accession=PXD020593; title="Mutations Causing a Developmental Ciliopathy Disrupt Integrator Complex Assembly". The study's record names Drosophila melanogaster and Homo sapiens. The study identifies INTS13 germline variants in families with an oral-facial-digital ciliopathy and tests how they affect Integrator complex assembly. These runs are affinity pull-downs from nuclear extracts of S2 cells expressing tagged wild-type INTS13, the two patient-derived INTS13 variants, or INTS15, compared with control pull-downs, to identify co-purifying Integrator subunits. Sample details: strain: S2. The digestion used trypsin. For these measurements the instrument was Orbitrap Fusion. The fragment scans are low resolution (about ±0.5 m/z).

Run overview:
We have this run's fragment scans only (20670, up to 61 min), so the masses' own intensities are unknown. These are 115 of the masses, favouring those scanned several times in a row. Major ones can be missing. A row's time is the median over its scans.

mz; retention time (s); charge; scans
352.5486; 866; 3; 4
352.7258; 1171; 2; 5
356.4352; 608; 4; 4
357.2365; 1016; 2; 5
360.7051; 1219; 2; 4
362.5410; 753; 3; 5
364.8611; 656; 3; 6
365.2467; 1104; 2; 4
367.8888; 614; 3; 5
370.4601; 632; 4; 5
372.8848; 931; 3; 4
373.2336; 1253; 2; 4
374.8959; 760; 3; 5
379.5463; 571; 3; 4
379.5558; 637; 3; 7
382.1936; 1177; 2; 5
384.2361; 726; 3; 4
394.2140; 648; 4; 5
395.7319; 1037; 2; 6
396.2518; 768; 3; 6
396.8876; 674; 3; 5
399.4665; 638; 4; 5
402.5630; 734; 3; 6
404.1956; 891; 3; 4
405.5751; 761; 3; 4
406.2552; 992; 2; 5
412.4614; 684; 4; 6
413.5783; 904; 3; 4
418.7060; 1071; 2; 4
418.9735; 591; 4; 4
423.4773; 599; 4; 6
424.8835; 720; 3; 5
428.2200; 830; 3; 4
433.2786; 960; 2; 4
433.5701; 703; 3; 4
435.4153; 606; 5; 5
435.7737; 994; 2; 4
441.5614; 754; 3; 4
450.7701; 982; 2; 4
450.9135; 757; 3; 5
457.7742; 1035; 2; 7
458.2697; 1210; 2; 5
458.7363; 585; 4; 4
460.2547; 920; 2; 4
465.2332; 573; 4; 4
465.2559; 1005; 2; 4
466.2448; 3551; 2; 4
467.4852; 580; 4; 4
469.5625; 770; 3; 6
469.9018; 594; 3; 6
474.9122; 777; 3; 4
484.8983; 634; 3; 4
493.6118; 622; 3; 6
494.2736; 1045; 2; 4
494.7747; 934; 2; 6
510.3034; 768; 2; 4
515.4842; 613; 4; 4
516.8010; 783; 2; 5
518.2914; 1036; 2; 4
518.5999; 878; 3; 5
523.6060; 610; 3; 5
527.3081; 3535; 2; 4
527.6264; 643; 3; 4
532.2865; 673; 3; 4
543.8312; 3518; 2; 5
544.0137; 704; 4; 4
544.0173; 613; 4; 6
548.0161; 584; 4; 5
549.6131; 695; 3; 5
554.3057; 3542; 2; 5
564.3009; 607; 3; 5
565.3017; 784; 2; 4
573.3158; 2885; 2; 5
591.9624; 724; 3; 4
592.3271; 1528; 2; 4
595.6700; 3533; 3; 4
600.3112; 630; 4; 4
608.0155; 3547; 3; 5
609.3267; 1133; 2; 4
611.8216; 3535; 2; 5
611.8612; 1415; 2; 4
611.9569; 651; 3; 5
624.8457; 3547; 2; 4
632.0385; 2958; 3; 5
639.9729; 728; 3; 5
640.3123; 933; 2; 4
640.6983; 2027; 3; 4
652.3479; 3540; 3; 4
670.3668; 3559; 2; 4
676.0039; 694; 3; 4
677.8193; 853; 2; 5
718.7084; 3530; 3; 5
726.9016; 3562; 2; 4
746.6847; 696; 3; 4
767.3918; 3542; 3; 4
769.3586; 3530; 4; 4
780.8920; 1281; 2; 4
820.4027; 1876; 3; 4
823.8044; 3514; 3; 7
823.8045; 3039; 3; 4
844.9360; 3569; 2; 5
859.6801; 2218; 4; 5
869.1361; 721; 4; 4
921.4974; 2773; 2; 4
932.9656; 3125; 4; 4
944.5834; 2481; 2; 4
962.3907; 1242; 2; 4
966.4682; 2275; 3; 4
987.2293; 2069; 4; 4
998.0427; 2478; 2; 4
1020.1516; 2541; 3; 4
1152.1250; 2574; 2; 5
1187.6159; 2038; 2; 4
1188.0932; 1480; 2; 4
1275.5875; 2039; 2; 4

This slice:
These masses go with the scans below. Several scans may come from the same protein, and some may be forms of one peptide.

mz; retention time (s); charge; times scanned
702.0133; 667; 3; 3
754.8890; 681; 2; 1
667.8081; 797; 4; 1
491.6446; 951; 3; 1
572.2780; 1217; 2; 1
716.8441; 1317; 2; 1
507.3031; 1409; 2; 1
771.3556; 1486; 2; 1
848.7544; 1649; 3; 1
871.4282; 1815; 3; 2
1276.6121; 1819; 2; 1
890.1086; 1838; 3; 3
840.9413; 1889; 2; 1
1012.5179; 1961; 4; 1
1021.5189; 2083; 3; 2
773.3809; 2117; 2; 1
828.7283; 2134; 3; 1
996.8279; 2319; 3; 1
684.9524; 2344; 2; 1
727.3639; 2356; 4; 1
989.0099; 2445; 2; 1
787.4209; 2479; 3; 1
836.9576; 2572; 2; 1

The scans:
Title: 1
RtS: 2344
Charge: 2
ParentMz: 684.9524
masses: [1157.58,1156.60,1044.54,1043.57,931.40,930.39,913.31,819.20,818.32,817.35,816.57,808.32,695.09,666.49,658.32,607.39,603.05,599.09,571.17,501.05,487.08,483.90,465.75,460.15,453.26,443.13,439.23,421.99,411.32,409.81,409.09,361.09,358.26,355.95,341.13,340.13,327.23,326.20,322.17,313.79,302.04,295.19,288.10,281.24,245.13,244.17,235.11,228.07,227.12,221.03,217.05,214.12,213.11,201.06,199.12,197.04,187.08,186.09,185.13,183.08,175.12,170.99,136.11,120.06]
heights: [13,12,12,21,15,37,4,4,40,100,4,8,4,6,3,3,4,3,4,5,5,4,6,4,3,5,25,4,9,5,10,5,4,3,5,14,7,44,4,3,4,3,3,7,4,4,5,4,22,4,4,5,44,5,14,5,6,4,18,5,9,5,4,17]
Marked peaks: 175.12: y1, 460.15: y4, 817.35: y7, 409.09: y7^2, 930.39: y8, 465.75: y8^2, 1043.57: y9, 1156.60: y10, 213.11: b2, 326.20: b3, 439.23: b4, 443.13: y4-17, 185.13: a2, 411.32: a4, 120.06: imm(F), 818.32: y7 iso1, 931.40: y8 iso1, 1044.54: y9 iso1
Call: VLLILPFISVVR (confidence 0.99)

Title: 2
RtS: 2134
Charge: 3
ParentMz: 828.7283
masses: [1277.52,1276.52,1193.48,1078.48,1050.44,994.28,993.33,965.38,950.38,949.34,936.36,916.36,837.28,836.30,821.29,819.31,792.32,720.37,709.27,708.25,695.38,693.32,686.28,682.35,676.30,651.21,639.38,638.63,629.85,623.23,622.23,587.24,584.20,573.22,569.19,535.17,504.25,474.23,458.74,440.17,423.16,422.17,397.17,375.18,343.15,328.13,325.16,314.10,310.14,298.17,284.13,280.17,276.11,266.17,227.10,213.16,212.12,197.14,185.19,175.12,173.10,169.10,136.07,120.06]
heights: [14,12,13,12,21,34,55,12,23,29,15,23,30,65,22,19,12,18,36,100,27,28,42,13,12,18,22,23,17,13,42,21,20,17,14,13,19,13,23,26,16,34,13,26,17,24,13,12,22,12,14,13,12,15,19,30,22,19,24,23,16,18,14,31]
Marked peaks: 175.12: y1, 375.18: y3, 504.25: y4, 651.21: y5, 708.25: y6, 836.30: y7, 949.34: y8, 1050.44: y9, 1276.52: y11, 638.63: y11^2, 682.35: y12^2, 173.10: b2, 584.20: b6, 993.33: b9, 819.31: y7-17, 629.85: y11-18^2, 965.38: a9, 120.06: imm(F), 709.27: y6 iso1, 837.28: y7 iso1, 994.28: b9 iso1
Call: DGSPNIDFFQSPETLQGFESIR (confidence 0.99)

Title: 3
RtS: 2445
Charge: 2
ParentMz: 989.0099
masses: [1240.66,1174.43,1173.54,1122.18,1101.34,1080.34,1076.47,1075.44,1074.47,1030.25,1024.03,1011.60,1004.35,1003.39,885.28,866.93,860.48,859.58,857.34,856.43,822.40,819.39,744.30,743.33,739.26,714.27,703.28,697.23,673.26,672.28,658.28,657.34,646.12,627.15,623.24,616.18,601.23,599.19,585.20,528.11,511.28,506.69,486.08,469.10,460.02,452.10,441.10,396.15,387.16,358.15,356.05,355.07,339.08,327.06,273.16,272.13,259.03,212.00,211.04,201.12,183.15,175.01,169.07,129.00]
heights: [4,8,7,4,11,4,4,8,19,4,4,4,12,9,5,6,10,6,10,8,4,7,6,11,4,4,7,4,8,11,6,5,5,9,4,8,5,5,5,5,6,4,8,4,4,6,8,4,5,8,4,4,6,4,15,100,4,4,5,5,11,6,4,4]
Marked peaks: 175.01: y1, 272.13: y2, 387.16: y3, 486.08: y4, 585.20: y5, 672.28: y6, 743.33: y7, 856.43: y8, 1003.39: y9, 1074.47: y10, 1173.54: y11, 259.03: b3, 356.05: b4, 616.18: b6, 703.28: b7, 339.08: b4-17, 452.10: b5-17, 599.19: b6-17, 885.28: b9-18, 441.10: a5, 744.30: y7 iso1, 1075.44: y10 iso1
Call: SGNPIM(ox)STVAFLASVVDPR (confidence 0.99)

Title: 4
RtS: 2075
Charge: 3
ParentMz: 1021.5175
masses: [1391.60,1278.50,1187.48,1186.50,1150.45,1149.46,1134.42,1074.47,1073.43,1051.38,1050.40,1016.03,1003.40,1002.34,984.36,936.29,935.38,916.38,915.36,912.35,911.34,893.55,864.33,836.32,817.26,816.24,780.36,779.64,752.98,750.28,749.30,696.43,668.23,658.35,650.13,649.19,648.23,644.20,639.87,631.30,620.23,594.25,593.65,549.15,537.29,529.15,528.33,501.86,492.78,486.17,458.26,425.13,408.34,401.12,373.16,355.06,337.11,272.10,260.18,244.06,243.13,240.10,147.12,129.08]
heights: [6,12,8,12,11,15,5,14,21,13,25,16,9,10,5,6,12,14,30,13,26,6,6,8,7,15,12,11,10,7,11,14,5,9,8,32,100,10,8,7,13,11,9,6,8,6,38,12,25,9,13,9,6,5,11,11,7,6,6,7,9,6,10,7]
Marked peaks: 147.12: y1, 260.18: y2, 749.30: y6, 864.33: y7, 935.38: y8, 1050.40: y9, 1149.46: y10, 1278.50: y11, 639.87: y11^2, 1391.60: y12, 696.43: y12^2, 752.98: y13^2, 272.10: b2, 549.15: b4, 816.24: b7, 915.36: b8, 458.26: b8^2, 1002.34: b9, 501.86: b9^2, 1073.43: b10, 537.29: b10^2, 1186.50: b11, 594.25: b11^2, 658.35: b12^2, 780.36: b14^2, 836.32: b15^2, 243.13: y2-17, 984.36: b9-18, 528.33: b10-18^2, 373.16: y3-18 or b6^2, 648.23: y5 or b5, 750.28: y6 iso1, 817.26: b7 iso1, 916.38: b8 iso1, 936.29: y8 iso1, 1051.38: y9 iso1, 1150.45: y10 iso1, 1187.48: b11 iso1
Call: RDNYVPAVSALEQDIIEVDADTKEMLK (confidence 0.95)

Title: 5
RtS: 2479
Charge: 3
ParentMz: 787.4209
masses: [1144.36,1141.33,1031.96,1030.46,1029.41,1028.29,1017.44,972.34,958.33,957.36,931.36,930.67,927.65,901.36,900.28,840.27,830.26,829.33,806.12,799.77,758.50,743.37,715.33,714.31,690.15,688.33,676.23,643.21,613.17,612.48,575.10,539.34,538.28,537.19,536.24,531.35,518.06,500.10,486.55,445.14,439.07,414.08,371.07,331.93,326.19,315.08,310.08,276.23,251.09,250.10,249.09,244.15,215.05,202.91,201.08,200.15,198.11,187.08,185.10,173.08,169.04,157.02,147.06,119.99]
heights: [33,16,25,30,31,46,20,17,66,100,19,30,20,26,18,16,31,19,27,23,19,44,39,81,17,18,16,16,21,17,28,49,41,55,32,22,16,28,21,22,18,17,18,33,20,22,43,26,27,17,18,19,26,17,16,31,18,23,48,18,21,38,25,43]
Marked peaks: 147.06: y1, 276.23: y2, 714.31: y6, 829.33: y7, 900.28: y8, 957.36: y9, 1028.29: y10, 1141.33: y11, 1144.36: y22^2, 185.10: b2, 331.93: b3, 575.10: b6, 688.33: b7, 371.07: y3-18, 157.02: a2, 500.10: b5-18 or y4-18, 518.06: y4 or b5, 119.99: imm(F), 715.33: y6 iso1, 958.33: y9 iso1, 1029.41: y10 iso1
Call: ALFDAGITSLVELAGADPVELEK via the M+2 peak (confidence 0.99)

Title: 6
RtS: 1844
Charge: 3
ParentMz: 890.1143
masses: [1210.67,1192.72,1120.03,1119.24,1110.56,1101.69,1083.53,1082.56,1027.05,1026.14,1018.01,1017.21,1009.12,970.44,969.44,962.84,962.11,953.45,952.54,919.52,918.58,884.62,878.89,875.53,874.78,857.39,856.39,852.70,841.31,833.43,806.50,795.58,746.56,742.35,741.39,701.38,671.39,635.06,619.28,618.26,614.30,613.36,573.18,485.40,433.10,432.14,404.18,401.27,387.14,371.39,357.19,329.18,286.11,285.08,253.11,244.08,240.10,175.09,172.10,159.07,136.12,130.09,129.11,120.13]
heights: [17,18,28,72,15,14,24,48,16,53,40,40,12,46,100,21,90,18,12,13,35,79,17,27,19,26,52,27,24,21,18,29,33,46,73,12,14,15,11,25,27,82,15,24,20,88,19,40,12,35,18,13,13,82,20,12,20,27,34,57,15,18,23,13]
Marked peaks: 175.09: y1, 401.27: y3, 613.36: y5, 741.39: y6, 371.39: y6^2, 856.39: y7, 969.44: y8, 485.40: y8^2, 1082.56: y9, 635.06: y10^2, 806.50: y13^2, 918.58: y15^2, 962.11: y16^2, 1026.14: y17^2, 1119.24: y18^2, 746.56: y18^3, 1192.72: y19^2, 795.58: y19^3, 852.70: y21^3, 285.08: b3, 432.14: b4, 618.26: b5, 573.18: b10^2, 952.54: y8-17, 841.31: b14-18^2, 404.18: a4, 833.43: b7 or y20^3, 120.13: imm(F), 159.07: imm(W), 433.10: b4 iso1, 614.30: y5 iso1, 619.28: b5 iso1, 857.39: y7 iso1, 970.44: y8 iso1, 1083.53: y9 iso1
Call: (ac)-AGNFWQSSHSQQWILDKPDLLR (confidence 0.99)

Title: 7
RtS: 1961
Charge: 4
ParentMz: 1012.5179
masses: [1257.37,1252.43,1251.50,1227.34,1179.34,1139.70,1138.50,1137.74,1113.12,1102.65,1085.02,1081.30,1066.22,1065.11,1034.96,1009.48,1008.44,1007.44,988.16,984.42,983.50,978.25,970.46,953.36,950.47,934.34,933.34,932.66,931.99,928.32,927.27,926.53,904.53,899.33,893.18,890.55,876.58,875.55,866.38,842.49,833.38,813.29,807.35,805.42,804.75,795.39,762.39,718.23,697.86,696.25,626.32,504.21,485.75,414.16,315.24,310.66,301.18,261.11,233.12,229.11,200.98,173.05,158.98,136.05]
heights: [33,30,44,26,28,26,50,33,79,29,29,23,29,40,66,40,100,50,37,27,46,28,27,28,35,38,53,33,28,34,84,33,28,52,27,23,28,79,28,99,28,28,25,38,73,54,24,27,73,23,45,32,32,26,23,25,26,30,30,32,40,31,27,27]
Marked peaks: 696.25: y5, 795.39: y6, 1007.44: y8, 504.21: y8^2, 1251.50: y10, 626.32: y10^2, 301.18: b4, 414.16: b5, 983.50: b18^2, 1081.30: b20^2, 1138.50: b21^2, 804.75: b22^3, 842.49: b23^3, 875.55: b24^3, 899.33: b25^3, 1085.02: b30^3, 158.98: imm(W), 1252.43: y10 iso1
Call: VSGGLVDDDHRPFLDENVPVLHLVATPFPDVWHTPR (confidence 0.99)

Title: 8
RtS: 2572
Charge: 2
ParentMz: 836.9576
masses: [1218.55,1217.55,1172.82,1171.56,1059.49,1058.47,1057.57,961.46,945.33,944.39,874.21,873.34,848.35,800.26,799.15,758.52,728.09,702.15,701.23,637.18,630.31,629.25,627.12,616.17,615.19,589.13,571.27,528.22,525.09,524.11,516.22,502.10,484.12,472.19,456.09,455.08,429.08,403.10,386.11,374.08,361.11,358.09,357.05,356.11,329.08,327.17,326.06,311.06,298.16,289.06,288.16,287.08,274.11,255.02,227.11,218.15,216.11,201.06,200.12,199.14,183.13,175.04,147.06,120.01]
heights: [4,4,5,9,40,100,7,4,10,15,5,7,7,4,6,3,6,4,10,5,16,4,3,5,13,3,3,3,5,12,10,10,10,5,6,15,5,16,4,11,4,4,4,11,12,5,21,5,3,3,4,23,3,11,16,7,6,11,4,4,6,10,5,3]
Marked peaks: 175.04: y1, 274.11: y2, 516.22: y4, 630.31: y6, 701.23: y7, 848.35: y8, 961.46: y9, 1058.47: y10, 1171.56: y11, 287.08: b2, 374.08: b3, 502.10: b4, 615.19: b5, 356.11: b3-18, 484.12: b4-18, 944.39: y9-17 or a8, 120.01: imm(F), 616.17: b5 iso1, 702.15: y7 iso1, 1059.49: y10 iso1
Call: (ac)-MLSQLPLFAGGEIVR (confidence 0.99)

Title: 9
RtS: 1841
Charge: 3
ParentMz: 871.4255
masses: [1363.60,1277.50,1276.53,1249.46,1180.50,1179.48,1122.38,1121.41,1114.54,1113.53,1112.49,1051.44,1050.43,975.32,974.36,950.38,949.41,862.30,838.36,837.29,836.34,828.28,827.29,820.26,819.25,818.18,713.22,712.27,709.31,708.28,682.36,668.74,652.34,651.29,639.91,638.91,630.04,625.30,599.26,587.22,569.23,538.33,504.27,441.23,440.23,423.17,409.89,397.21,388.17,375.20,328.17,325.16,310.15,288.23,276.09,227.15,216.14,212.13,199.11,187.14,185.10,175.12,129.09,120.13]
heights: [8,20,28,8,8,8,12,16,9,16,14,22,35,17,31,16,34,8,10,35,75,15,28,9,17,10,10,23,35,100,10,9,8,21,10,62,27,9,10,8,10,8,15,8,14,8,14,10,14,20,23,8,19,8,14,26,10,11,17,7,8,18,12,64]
Against scan 2, the neutral mass is about 128.09 Da heavier. The peaks in common include scan 2's y5, y6, y7, y8, y9, y11, y11^2 and y12^2. Moved by the same mass: that scan's b6 to 712.27 (b7 here), b9 to 1121.41 (b10 here).
Marked peaks: 175.12: y1, 288.23: y2, 375.20: y3, 504.27: y4, 651.29: y5, 708.28: y6, 836.34: y7, 949.41: y8, 1050.43: y9, 1179.48: y10, 1276.53: y11, 638.91: y11^2, 1363.60: y12, 682.36: y12^2, 1113.53: y19^2, 388.17: b4, 599.26: b6, 712.27: b7, 827.29: b8, 974.36: b9, 1121.41: b10, 1249.46: b11, 625.30: b11^2, 668.74: b12^2, 216.14: a2, 120.13: imm(F), 652.34: y5 iso1, 709.31: y6 iso1, 713.22: b7 iso1, 828.28: b8 iso1, 837.29: y7 iso1, 950.38: y8 iso1, 975.32: b9 iso1, 1051.44: y9 iso1, 1122.38: b10 iso1, 1277.50: y11 iso1
Call: KDGSPNIDFFQSPETLQGFESIR (confidence 0.99)

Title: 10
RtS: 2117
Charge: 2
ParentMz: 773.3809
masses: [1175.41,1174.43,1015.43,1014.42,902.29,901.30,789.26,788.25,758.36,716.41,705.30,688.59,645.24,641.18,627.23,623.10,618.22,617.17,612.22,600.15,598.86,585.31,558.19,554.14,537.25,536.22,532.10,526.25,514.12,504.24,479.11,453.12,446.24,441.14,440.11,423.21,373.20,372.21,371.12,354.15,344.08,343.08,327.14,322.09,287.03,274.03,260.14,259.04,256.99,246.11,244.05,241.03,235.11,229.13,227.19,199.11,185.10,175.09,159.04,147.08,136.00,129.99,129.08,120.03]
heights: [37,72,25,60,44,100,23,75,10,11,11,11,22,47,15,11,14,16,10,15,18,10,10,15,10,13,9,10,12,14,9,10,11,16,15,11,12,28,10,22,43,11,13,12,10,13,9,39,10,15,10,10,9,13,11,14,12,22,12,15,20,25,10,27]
Marked peaks: 175.09: y1, 322.09: y2, 453.12: y3, 554.14: y4, 641.18: y5, 788.25: y6, 901.30: y7, 1014.42: y8, 1174.43: y9, 259.04: b4, 372.21: b5, 532.10: b6, 645.24: b7, 758.36: b8, 241.03: b4-18, 354.15: b5-18, 514.12: b6-18, 627.23: b7-18, 344.08: a5, 617.17: a7, 120.03: imm(F), 789.26: y6 iso1, 902.29: y7 iso1, 1015.43: y8 iso1, 1175.41: y9 iso1
Call: SGGGLC(cam)IIFSTMFR (confidence 0.99)

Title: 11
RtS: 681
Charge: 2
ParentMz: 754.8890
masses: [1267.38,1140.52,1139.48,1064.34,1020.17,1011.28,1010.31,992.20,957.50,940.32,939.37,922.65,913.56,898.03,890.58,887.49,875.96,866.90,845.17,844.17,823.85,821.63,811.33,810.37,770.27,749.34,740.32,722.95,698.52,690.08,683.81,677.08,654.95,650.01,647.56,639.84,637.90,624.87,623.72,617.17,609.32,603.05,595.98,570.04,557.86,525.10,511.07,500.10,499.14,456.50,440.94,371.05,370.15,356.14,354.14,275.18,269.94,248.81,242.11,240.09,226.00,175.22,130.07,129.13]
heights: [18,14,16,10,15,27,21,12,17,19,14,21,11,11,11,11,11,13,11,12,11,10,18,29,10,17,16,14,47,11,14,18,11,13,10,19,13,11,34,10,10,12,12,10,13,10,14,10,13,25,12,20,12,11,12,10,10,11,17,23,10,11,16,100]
Marked peaks: 810.37: y7, 939.37: y8, 1010.31: y9, 1139.48: y10, 1267.38: y11, 698.52: y12^2, 242.11: b2, 370.15: b3, 499.14: b4, 770.27: b7, 811.33: y7 iso1, 1140.52: y10 iso1
Call: LKQEAEATATQYR (confidence 0.99)

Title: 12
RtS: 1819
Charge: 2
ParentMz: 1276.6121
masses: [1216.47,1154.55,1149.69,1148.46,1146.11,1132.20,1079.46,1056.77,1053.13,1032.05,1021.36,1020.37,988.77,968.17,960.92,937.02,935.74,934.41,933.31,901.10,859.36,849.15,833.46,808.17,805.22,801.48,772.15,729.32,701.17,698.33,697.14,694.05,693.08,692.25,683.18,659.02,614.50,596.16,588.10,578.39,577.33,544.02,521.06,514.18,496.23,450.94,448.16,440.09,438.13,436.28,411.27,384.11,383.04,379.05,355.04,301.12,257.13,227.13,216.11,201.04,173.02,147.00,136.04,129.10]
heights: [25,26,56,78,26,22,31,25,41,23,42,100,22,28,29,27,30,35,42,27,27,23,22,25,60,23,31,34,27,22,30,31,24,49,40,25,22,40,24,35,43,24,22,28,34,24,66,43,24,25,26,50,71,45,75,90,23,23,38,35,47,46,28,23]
Marked peaks: 147.00: y1, 301.12: y3, 448.16: y4, 577.33: y5, 692.25: y6, 805.22: y7, 933.31: y8, 1020.37: y9, 1148.46: y10, 201.04: b2, 808.17: b7, 129.10: y1-18, 227.13: y2-17, 173.02: a2, 136.04: imm(Y), 693.08: y6 iso1, 1021.36: y9 iso1
Call: SISQYDNQLQQVQSQLDEFGPK (confidence 0.99)

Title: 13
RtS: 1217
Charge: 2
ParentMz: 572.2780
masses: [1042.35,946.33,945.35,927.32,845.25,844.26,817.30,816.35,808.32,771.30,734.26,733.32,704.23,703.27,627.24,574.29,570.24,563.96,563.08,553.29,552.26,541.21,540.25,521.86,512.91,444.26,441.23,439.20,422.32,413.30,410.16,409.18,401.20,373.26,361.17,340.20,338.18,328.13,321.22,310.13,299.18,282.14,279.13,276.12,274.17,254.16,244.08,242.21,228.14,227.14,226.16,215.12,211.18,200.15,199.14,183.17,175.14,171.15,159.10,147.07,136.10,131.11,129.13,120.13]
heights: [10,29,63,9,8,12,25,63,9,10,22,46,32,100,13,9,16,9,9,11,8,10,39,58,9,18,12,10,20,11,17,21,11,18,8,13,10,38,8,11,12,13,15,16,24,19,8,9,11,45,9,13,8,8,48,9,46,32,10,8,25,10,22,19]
Marked peaks: 175.14: y1, 338.18: y2, 409.18: y3, 540.25: y4, 703.27: y5, 816.35: y6, 945.35: y7, 1042.35: y8, 521.86: y8^2, 199.14: b2, 328.13: b3, 441.23: b4, 321.22: y2-17, 310.13: b3-18, 171.15: a2, 136.10: imm(Y), 541.21: y4 iso1, 704.23: y5 iso1, 817.30: y6 iso1, 946.33: y7 iso1
Call: TPEIYMAYR (confidence 0.99)

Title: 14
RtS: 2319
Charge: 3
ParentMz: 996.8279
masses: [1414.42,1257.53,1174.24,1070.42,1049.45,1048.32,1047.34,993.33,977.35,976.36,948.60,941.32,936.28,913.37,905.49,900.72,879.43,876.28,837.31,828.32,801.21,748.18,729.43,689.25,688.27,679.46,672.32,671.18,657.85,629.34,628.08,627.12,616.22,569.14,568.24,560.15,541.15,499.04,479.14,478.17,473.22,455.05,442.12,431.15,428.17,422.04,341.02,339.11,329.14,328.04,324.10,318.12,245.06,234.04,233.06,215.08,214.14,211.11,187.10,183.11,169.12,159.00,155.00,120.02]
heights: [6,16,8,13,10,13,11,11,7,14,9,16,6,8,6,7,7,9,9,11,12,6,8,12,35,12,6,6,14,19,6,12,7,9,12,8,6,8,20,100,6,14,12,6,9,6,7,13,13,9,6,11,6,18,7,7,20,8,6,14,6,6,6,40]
Marked peaks: 234.04: y2, 478.17: y4, 688.27: y6, 976.36: y8, 1047.34: y9, 1257.53: y11, 629.34: y11^2, 657.85: y12^2, 211.11: b2, 324.10: b3, 568.24: b5, 828.32: b7, 941.32: b8, 1070.42: b9, 1414.42: b13, 671.18: y6-17, 183.11: a2, 913.37: a8, 120.02: imm(F), 479.14: y4 iso1, 689.25: y6 iso1, 977.35: y8 iso1
Call: LPIEDPYLEDDGGFLGPLAC(cam)QPIPFSK (confidence 0.99)

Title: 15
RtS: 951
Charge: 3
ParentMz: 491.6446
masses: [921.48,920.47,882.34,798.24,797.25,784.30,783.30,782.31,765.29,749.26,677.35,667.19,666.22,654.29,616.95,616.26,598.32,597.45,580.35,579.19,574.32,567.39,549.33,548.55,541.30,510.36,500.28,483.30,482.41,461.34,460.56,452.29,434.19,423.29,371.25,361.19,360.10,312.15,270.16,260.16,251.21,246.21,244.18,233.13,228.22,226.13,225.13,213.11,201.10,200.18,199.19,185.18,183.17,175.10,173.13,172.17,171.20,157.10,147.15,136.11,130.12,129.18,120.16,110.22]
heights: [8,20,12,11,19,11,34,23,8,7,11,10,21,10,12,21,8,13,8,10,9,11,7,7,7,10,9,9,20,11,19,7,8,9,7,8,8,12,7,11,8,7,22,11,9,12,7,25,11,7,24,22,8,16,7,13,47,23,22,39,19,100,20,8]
Marked peaks: 147.15: y1, 244.18: y2, 567.39: y5, 920.47: y8, 510.36: y9^2, 616.26: y11^2, 129.18: y1-18, 226.13: y2-18, 549.33: y5-18, 225.13: b2-17, 921.48: y8 iso1
Call: LKPDVPQKPLLPK (confidence 0.90)

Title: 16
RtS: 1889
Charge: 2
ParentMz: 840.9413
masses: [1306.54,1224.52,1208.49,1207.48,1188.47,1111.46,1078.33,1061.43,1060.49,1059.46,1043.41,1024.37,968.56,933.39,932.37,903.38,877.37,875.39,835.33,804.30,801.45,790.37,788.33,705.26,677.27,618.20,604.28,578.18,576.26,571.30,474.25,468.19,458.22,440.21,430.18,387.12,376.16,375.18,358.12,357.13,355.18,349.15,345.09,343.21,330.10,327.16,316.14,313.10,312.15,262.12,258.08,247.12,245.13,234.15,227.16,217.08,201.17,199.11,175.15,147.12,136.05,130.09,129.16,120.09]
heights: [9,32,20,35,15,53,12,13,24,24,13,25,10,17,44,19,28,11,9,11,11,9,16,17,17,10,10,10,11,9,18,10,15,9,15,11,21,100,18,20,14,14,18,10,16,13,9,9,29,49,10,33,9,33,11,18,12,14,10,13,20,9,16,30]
Marked peaks: 147.12: y1, 349.15: y3, 576.26: y5, 705.26: y6, 804.30: y7, 875.39: y8, 932.37: y9, 1060.49: y10, 1207.48: y11, 1306.54: y12, 262.12: b2, 375.18: b3, 474.25: b4, 877.37: b8, 357.13: b3-18, 604.28: b5-17, 788.33: b7-18, 234.15: a2, 120.09: imm(F), 376.16: b3 iso1, 933.39: y9 iso1, 1061.43: y10 iso1, 1208.49: y11 iso1
Call: NFLVFQGAVENIAMK (confidence 0.99)

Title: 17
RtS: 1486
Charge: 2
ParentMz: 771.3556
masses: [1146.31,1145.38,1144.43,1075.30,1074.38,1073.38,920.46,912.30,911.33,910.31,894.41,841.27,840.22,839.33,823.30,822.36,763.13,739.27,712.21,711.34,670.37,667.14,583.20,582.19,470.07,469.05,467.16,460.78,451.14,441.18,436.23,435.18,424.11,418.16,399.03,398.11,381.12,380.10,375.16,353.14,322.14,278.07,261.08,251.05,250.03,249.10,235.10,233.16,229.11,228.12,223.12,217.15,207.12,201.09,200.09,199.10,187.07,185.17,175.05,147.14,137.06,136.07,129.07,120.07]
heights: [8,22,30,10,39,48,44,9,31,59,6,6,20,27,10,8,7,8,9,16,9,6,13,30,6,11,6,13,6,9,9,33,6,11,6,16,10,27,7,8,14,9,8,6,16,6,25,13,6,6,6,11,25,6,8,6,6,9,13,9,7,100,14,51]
Marked peaks: 175.05: y1, 435.18: y3, 582.19: y4, 711.34: y5, 839.33: y6, 910.31: y7, 1073.38: y8, 1144.43: y9, 235.10: b2, 398.11: b3, 469.05: b4, 418.16: y3-17, 822.36: y6-17, 217.15: b2-18, 380.10: b3-18, 451.14: b4-18, 207.12: a2, 441.18: a4, 136.07: imm(Y), 381.12: b3-18 iso1, 399.03: b3 iso1, 436.23: y3 iso1, 583.20: y4 iso1, 712.21: y5 iso1, 911.33: y7 iso1, 1074.38: y8 iso1, 1145.38: y9 iso1
Call: FSYAYAQEFPYR (confidence 0.99)

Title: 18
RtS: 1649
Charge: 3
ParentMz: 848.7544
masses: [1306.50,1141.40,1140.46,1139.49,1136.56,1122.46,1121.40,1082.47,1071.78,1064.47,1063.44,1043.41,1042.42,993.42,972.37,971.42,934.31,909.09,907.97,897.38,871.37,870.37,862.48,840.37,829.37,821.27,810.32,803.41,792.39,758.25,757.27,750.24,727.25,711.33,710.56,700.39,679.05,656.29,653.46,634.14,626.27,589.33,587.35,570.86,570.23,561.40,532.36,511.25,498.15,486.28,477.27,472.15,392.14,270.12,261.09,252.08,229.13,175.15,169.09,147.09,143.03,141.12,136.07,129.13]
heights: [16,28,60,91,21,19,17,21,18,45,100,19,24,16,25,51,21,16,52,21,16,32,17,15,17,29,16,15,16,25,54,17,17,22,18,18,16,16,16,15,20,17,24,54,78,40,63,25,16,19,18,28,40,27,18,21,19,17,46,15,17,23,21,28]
Marked peaks: 147.09: y1, 511.25: y4, 626.27: y5, 757.27: y6, 870.37: y7, 971.42: y8, 486.28: y8^2, 1042.42: y9, 1139.49: y10, 570.23: y10^2, 862.48: y15^2, 1071.78: y19^2, 1136.56: y20^2, 143.03: b2, 750.24: b7, 821.27: b8, 934.31: b9, 589.33: b11^2, 1306.50: b12, 1122.46: y10-17, 758.25: y6 iso1, 871.37: y7 iso1, 972.37: y8 iso1, 1043.41: y9 iso1, 1140.46: y10 iso1
Call: AAMEEFAAIKDEVPATIMDNHLK (confidence 0.99)

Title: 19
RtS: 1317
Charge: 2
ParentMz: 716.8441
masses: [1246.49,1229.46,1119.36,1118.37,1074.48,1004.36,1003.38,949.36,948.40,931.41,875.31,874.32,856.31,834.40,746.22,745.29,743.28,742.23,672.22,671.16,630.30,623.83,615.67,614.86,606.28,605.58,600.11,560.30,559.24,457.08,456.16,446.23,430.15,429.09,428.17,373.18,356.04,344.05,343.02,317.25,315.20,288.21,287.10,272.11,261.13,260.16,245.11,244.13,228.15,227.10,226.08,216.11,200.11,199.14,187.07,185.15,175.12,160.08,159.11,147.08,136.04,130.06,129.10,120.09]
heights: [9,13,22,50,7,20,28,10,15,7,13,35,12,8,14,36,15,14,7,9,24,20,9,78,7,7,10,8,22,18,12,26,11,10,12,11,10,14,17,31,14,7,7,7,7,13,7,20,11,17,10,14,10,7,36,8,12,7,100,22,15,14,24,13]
Marked peaks: 147.08: y1, 260.16: y2, 317.25: y3, 446.23: y4, 630.30: y6, 745.29: y7, 373.18: y7^2, 1003.38: y9, 1118.37: y10, 1246.49: y11, 623.83: y11^2, 187.07: b2, 315.20: b3, 430.15: b4, 129.10: y1-18, 428.17: y4-18, 1229.46: y11-17, 614.86: y11-18^2, 671.16: b6-17, 159.11: a2, 287.10: a3, 559.24: b5 or y5, 856.31: b8-18 or y8-18, 874.32: y8 or b8, 746.22: y7 iso1, 1004.36: y9 iso1, 1119.36: y10 iso1
Call: SVQDEEDALEGLK (confidence 0.99)

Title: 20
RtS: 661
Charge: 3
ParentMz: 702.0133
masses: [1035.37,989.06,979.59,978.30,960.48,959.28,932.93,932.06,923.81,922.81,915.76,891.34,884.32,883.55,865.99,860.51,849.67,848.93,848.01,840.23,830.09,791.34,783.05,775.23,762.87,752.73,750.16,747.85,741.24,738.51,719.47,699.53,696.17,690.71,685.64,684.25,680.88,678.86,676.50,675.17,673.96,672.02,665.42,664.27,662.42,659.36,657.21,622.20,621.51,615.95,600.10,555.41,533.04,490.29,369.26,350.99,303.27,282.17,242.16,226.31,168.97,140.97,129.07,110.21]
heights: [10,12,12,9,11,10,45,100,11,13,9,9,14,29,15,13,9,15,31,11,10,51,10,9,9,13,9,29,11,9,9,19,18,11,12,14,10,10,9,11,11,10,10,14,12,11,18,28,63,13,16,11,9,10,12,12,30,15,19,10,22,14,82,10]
Marked peaks: 303.27: y2, 891.34: y7, 978.30: y8, 1035.37: y9, 662.42: y13^2, 690.71: y14^2, 719.47: y15^2, 747.85: y16^2, 791.34: y17^2, 848.01: y18^2, 883.55: y19^2, 932.06: y20^2, 242.16: b2, 960.48: y8-18, 696.17: precursor-18^3
Call: KLPALSGGGGSGSGSSEEQDKR (confidence 0.99)

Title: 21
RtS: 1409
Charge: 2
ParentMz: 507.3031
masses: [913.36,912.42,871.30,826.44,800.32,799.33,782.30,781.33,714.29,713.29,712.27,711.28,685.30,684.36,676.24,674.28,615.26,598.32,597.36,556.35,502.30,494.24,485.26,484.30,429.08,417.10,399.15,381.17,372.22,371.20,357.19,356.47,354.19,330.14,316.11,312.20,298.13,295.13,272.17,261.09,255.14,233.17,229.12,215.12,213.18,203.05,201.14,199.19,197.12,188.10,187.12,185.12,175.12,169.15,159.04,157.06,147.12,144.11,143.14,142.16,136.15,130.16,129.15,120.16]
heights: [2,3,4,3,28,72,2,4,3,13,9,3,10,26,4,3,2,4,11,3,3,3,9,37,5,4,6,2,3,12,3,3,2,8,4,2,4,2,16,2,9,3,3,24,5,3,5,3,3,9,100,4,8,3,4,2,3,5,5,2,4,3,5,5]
Marked peaks: 175.12: y1, 272.17: y2, 371.20: y3, 484.30: y4, 597.36: y5, 684.36: y6, 799.33: y7, 215.12: b2, 330.14: b3, 417.10: b4, 157.06: y1-18, 255.14: y2-17, 354.19: y3-17, 197.12: b2-18, 312.20: b3-18, 399.15: b4-18, 187.12: a2, 502.30: a5, 372.22: y3 iso1, 485.26: y4 iso1, 598.32: y5 iso1, 685.30: y6 iso1, 800.32: y7 iso1
Call: TLDSILVPR (confidence 0.99)

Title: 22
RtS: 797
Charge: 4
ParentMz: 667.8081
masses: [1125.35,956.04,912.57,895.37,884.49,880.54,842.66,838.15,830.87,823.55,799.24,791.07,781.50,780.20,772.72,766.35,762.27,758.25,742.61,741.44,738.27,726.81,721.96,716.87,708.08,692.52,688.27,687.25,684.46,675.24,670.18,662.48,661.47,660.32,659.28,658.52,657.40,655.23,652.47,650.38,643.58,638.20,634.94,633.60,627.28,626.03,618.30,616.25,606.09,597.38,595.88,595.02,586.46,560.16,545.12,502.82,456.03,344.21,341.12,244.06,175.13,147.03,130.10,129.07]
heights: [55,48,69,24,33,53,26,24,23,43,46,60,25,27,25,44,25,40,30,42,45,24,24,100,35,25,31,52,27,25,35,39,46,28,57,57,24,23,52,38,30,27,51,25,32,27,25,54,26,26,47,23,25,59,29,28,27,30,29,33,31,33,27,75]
Marked peaks: 147.03: y1, 606.09: y6, 780.20: y8, 895.37: y9, 1125.35: y11, 627.28: y12^2, 741.44: y14^2, 791.07: y15^2, 912.57: y18^2, 956.04: y19^2, 661.47: y20^3, 244.06: b2, 545.12: b5, 616.25: b6, 687.25: b7, 344.21: b7^2, 758.25: b8, 708.08: b15^2, 772.72: b16^2, 129.07: y1-18, 762.27: y8-18
Call: KDETAAAASGGEVDIKTEDSSGDGETK (confidence 0.99)

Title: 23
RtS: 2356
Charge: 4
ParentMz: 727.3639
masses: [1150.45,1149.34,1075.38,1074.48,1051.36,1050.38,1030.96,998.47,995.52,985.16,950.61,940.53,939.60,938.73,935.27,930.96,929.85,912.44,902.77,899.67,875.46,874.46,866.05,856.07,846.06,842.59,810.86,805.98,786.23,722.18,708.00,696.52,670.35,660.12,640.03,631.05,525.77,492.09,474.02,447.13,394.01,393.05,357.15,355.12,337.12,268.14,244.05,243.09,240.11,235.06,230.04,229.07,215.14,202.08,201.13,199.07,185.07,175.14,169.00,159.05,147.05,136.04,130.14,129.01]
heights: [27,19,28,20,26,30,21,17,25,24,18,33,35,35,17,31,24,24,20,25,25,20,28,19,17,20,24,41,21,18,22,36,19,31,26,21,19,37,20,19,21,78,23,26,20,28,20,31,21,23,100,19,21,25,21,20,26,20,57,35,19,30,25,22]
Relative to scan 4, this peptide measures about 156.10 Da lighter. Shared peaks include scan 4's y1, y8, y9, y10 and y12^2. Moved by the same mass: scan 4's b4 to 393.05 (b3 here), b7 to 660.12 (b6 here).
Marked peaks: 147.05: y1, 935.27: y8, 1050.38: y9, 525.77: y9^2, 1149.34: y10, 696.52: y12^2, 810.86: y14^2, 874.46: y15^2, 938.73: y16^2, 995.52: y17^2, 1030.96: y18^2, 1074.48: y19^2, 230.04: b2, 393.05: b3, 492.09: b4, 660.12: b6, 129.01: y1-18, 243.09: y2-17, 474.02: b4-18, 202.08: a2, 805.98: y22^3 or b15-18^2, 136.04: imm(Y), 394.01: b3 iso1
Call: DNYVPAVSALEQDIIEVDADTKEMLK (confidence 0.99)

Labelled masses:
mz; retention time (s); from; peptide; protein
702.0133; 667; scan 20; KLPALSGGGGSGSGSSEEQDKR; RhoGAP92B
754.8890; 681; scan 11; LKQEAEATATQYR; SMC1
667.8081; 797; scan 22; KDETAAAASGGEVDIKTEDSSGDGETK; a variant or close relative of mor
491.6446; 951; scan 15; LKPDVPQKPLLPK; RhoGAP92B
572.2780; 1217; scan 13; TPEIYMAYR; mor
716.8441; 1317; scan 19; SVQDEEDALEGLK; SMC1
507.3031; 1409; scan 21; TLDSILVPR; QC
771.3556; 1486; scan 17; FSYAYAQEFPYR; CycC
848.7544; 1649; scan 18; AAMEEFAAIKDEVPATIMDNHLK; mor
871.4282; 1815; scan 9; KDGSPNIDFFQSPETLQGFESIR; mor
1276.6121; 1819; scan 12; SISQYDNQLQQVQSQLDEFGPK; SMC1
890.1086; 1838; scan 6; (ac)-AGNFWQSSHSQQWILDKPDLLR; CycC
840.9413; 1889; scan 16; NFLVFQGAVENIAMK; SMC1
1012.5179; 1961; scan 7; VSGGLVDDDHRPFLDENVPVLHLVATPFPDVWHTPR; QC
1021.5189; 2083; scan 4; RDNYVPAVSALEQDIIEVDADTKEMLK; RpS17
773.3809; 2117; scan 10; SGGGLC(cam)IIFSTMFR; mor
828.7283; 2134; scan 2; DGSPNIDFFQSPETLQGFESIR; mor
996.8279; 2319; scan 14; LPIEDPYLEDDGGFLGPLAC(cam)QPIPFSK; mor
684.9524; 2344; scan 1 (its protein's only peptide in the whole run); VLLILPFISVVR; PolQ (rests on one peptide)
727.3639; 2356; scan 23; DNYVPAVSALEQDIIEVDADTKEMLK; RpS17
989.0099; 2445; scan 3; SGNPIM(ox)STVAFLASVVDPR; mor
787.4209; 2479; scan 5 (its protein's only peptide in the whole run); ALFDAGITSLVELAGADPVELEK via the M+2 peak; PolQ (rests on one peptide)
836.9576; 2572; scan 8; (ac)-MLSQLPLFAGGEIVR; Rfk

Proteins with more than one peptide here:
- Scans 1 and 5: 2 peptides of DNA polymerase theta (PolQ, O18475). These scans cover residues 281-292 and 932-954 of its 2059 residues.
- Scans 2, 3, 9, 10, 13, 14, 18 and 22: 8 peptides of Brahma associated protein 155 kDa (mor, Q9VF03) or of its close relatives.
- Scans 4 and 23: 2 peptides of Small ribosomal subunit protein eS17 (RpS17, P17704). These scans cover residues 81-107 of its 131 residues.
- Scans 6 and 17: 2 peptides of Cyclin-C (CycC, P25008). These scans cover residues 2-23 and 120-131 of its 267 residues.
- Scans 7 and 21: 2 peptides of Glutaminyl-peptide cyclotransferase (QC, Q9VRQ9). These scans cover residues 44-52 and 265-300 of its 340 residues.
- Scans 11, 12, 16 and 19: 4 peptides of Structural maintenance of chromosomes protein (SMC1, Q9VCD8). These scans cover residues 155-169, 401-413, 751-772 and 864-876 of its 1238 residues.
- Scans 15 and 20: 2 peptides of Rho GTPase-activating protein 92B (RhoGAP92B, Q9VDS5). These scans cover residues 48-69 and 609-621 of its 740 residues.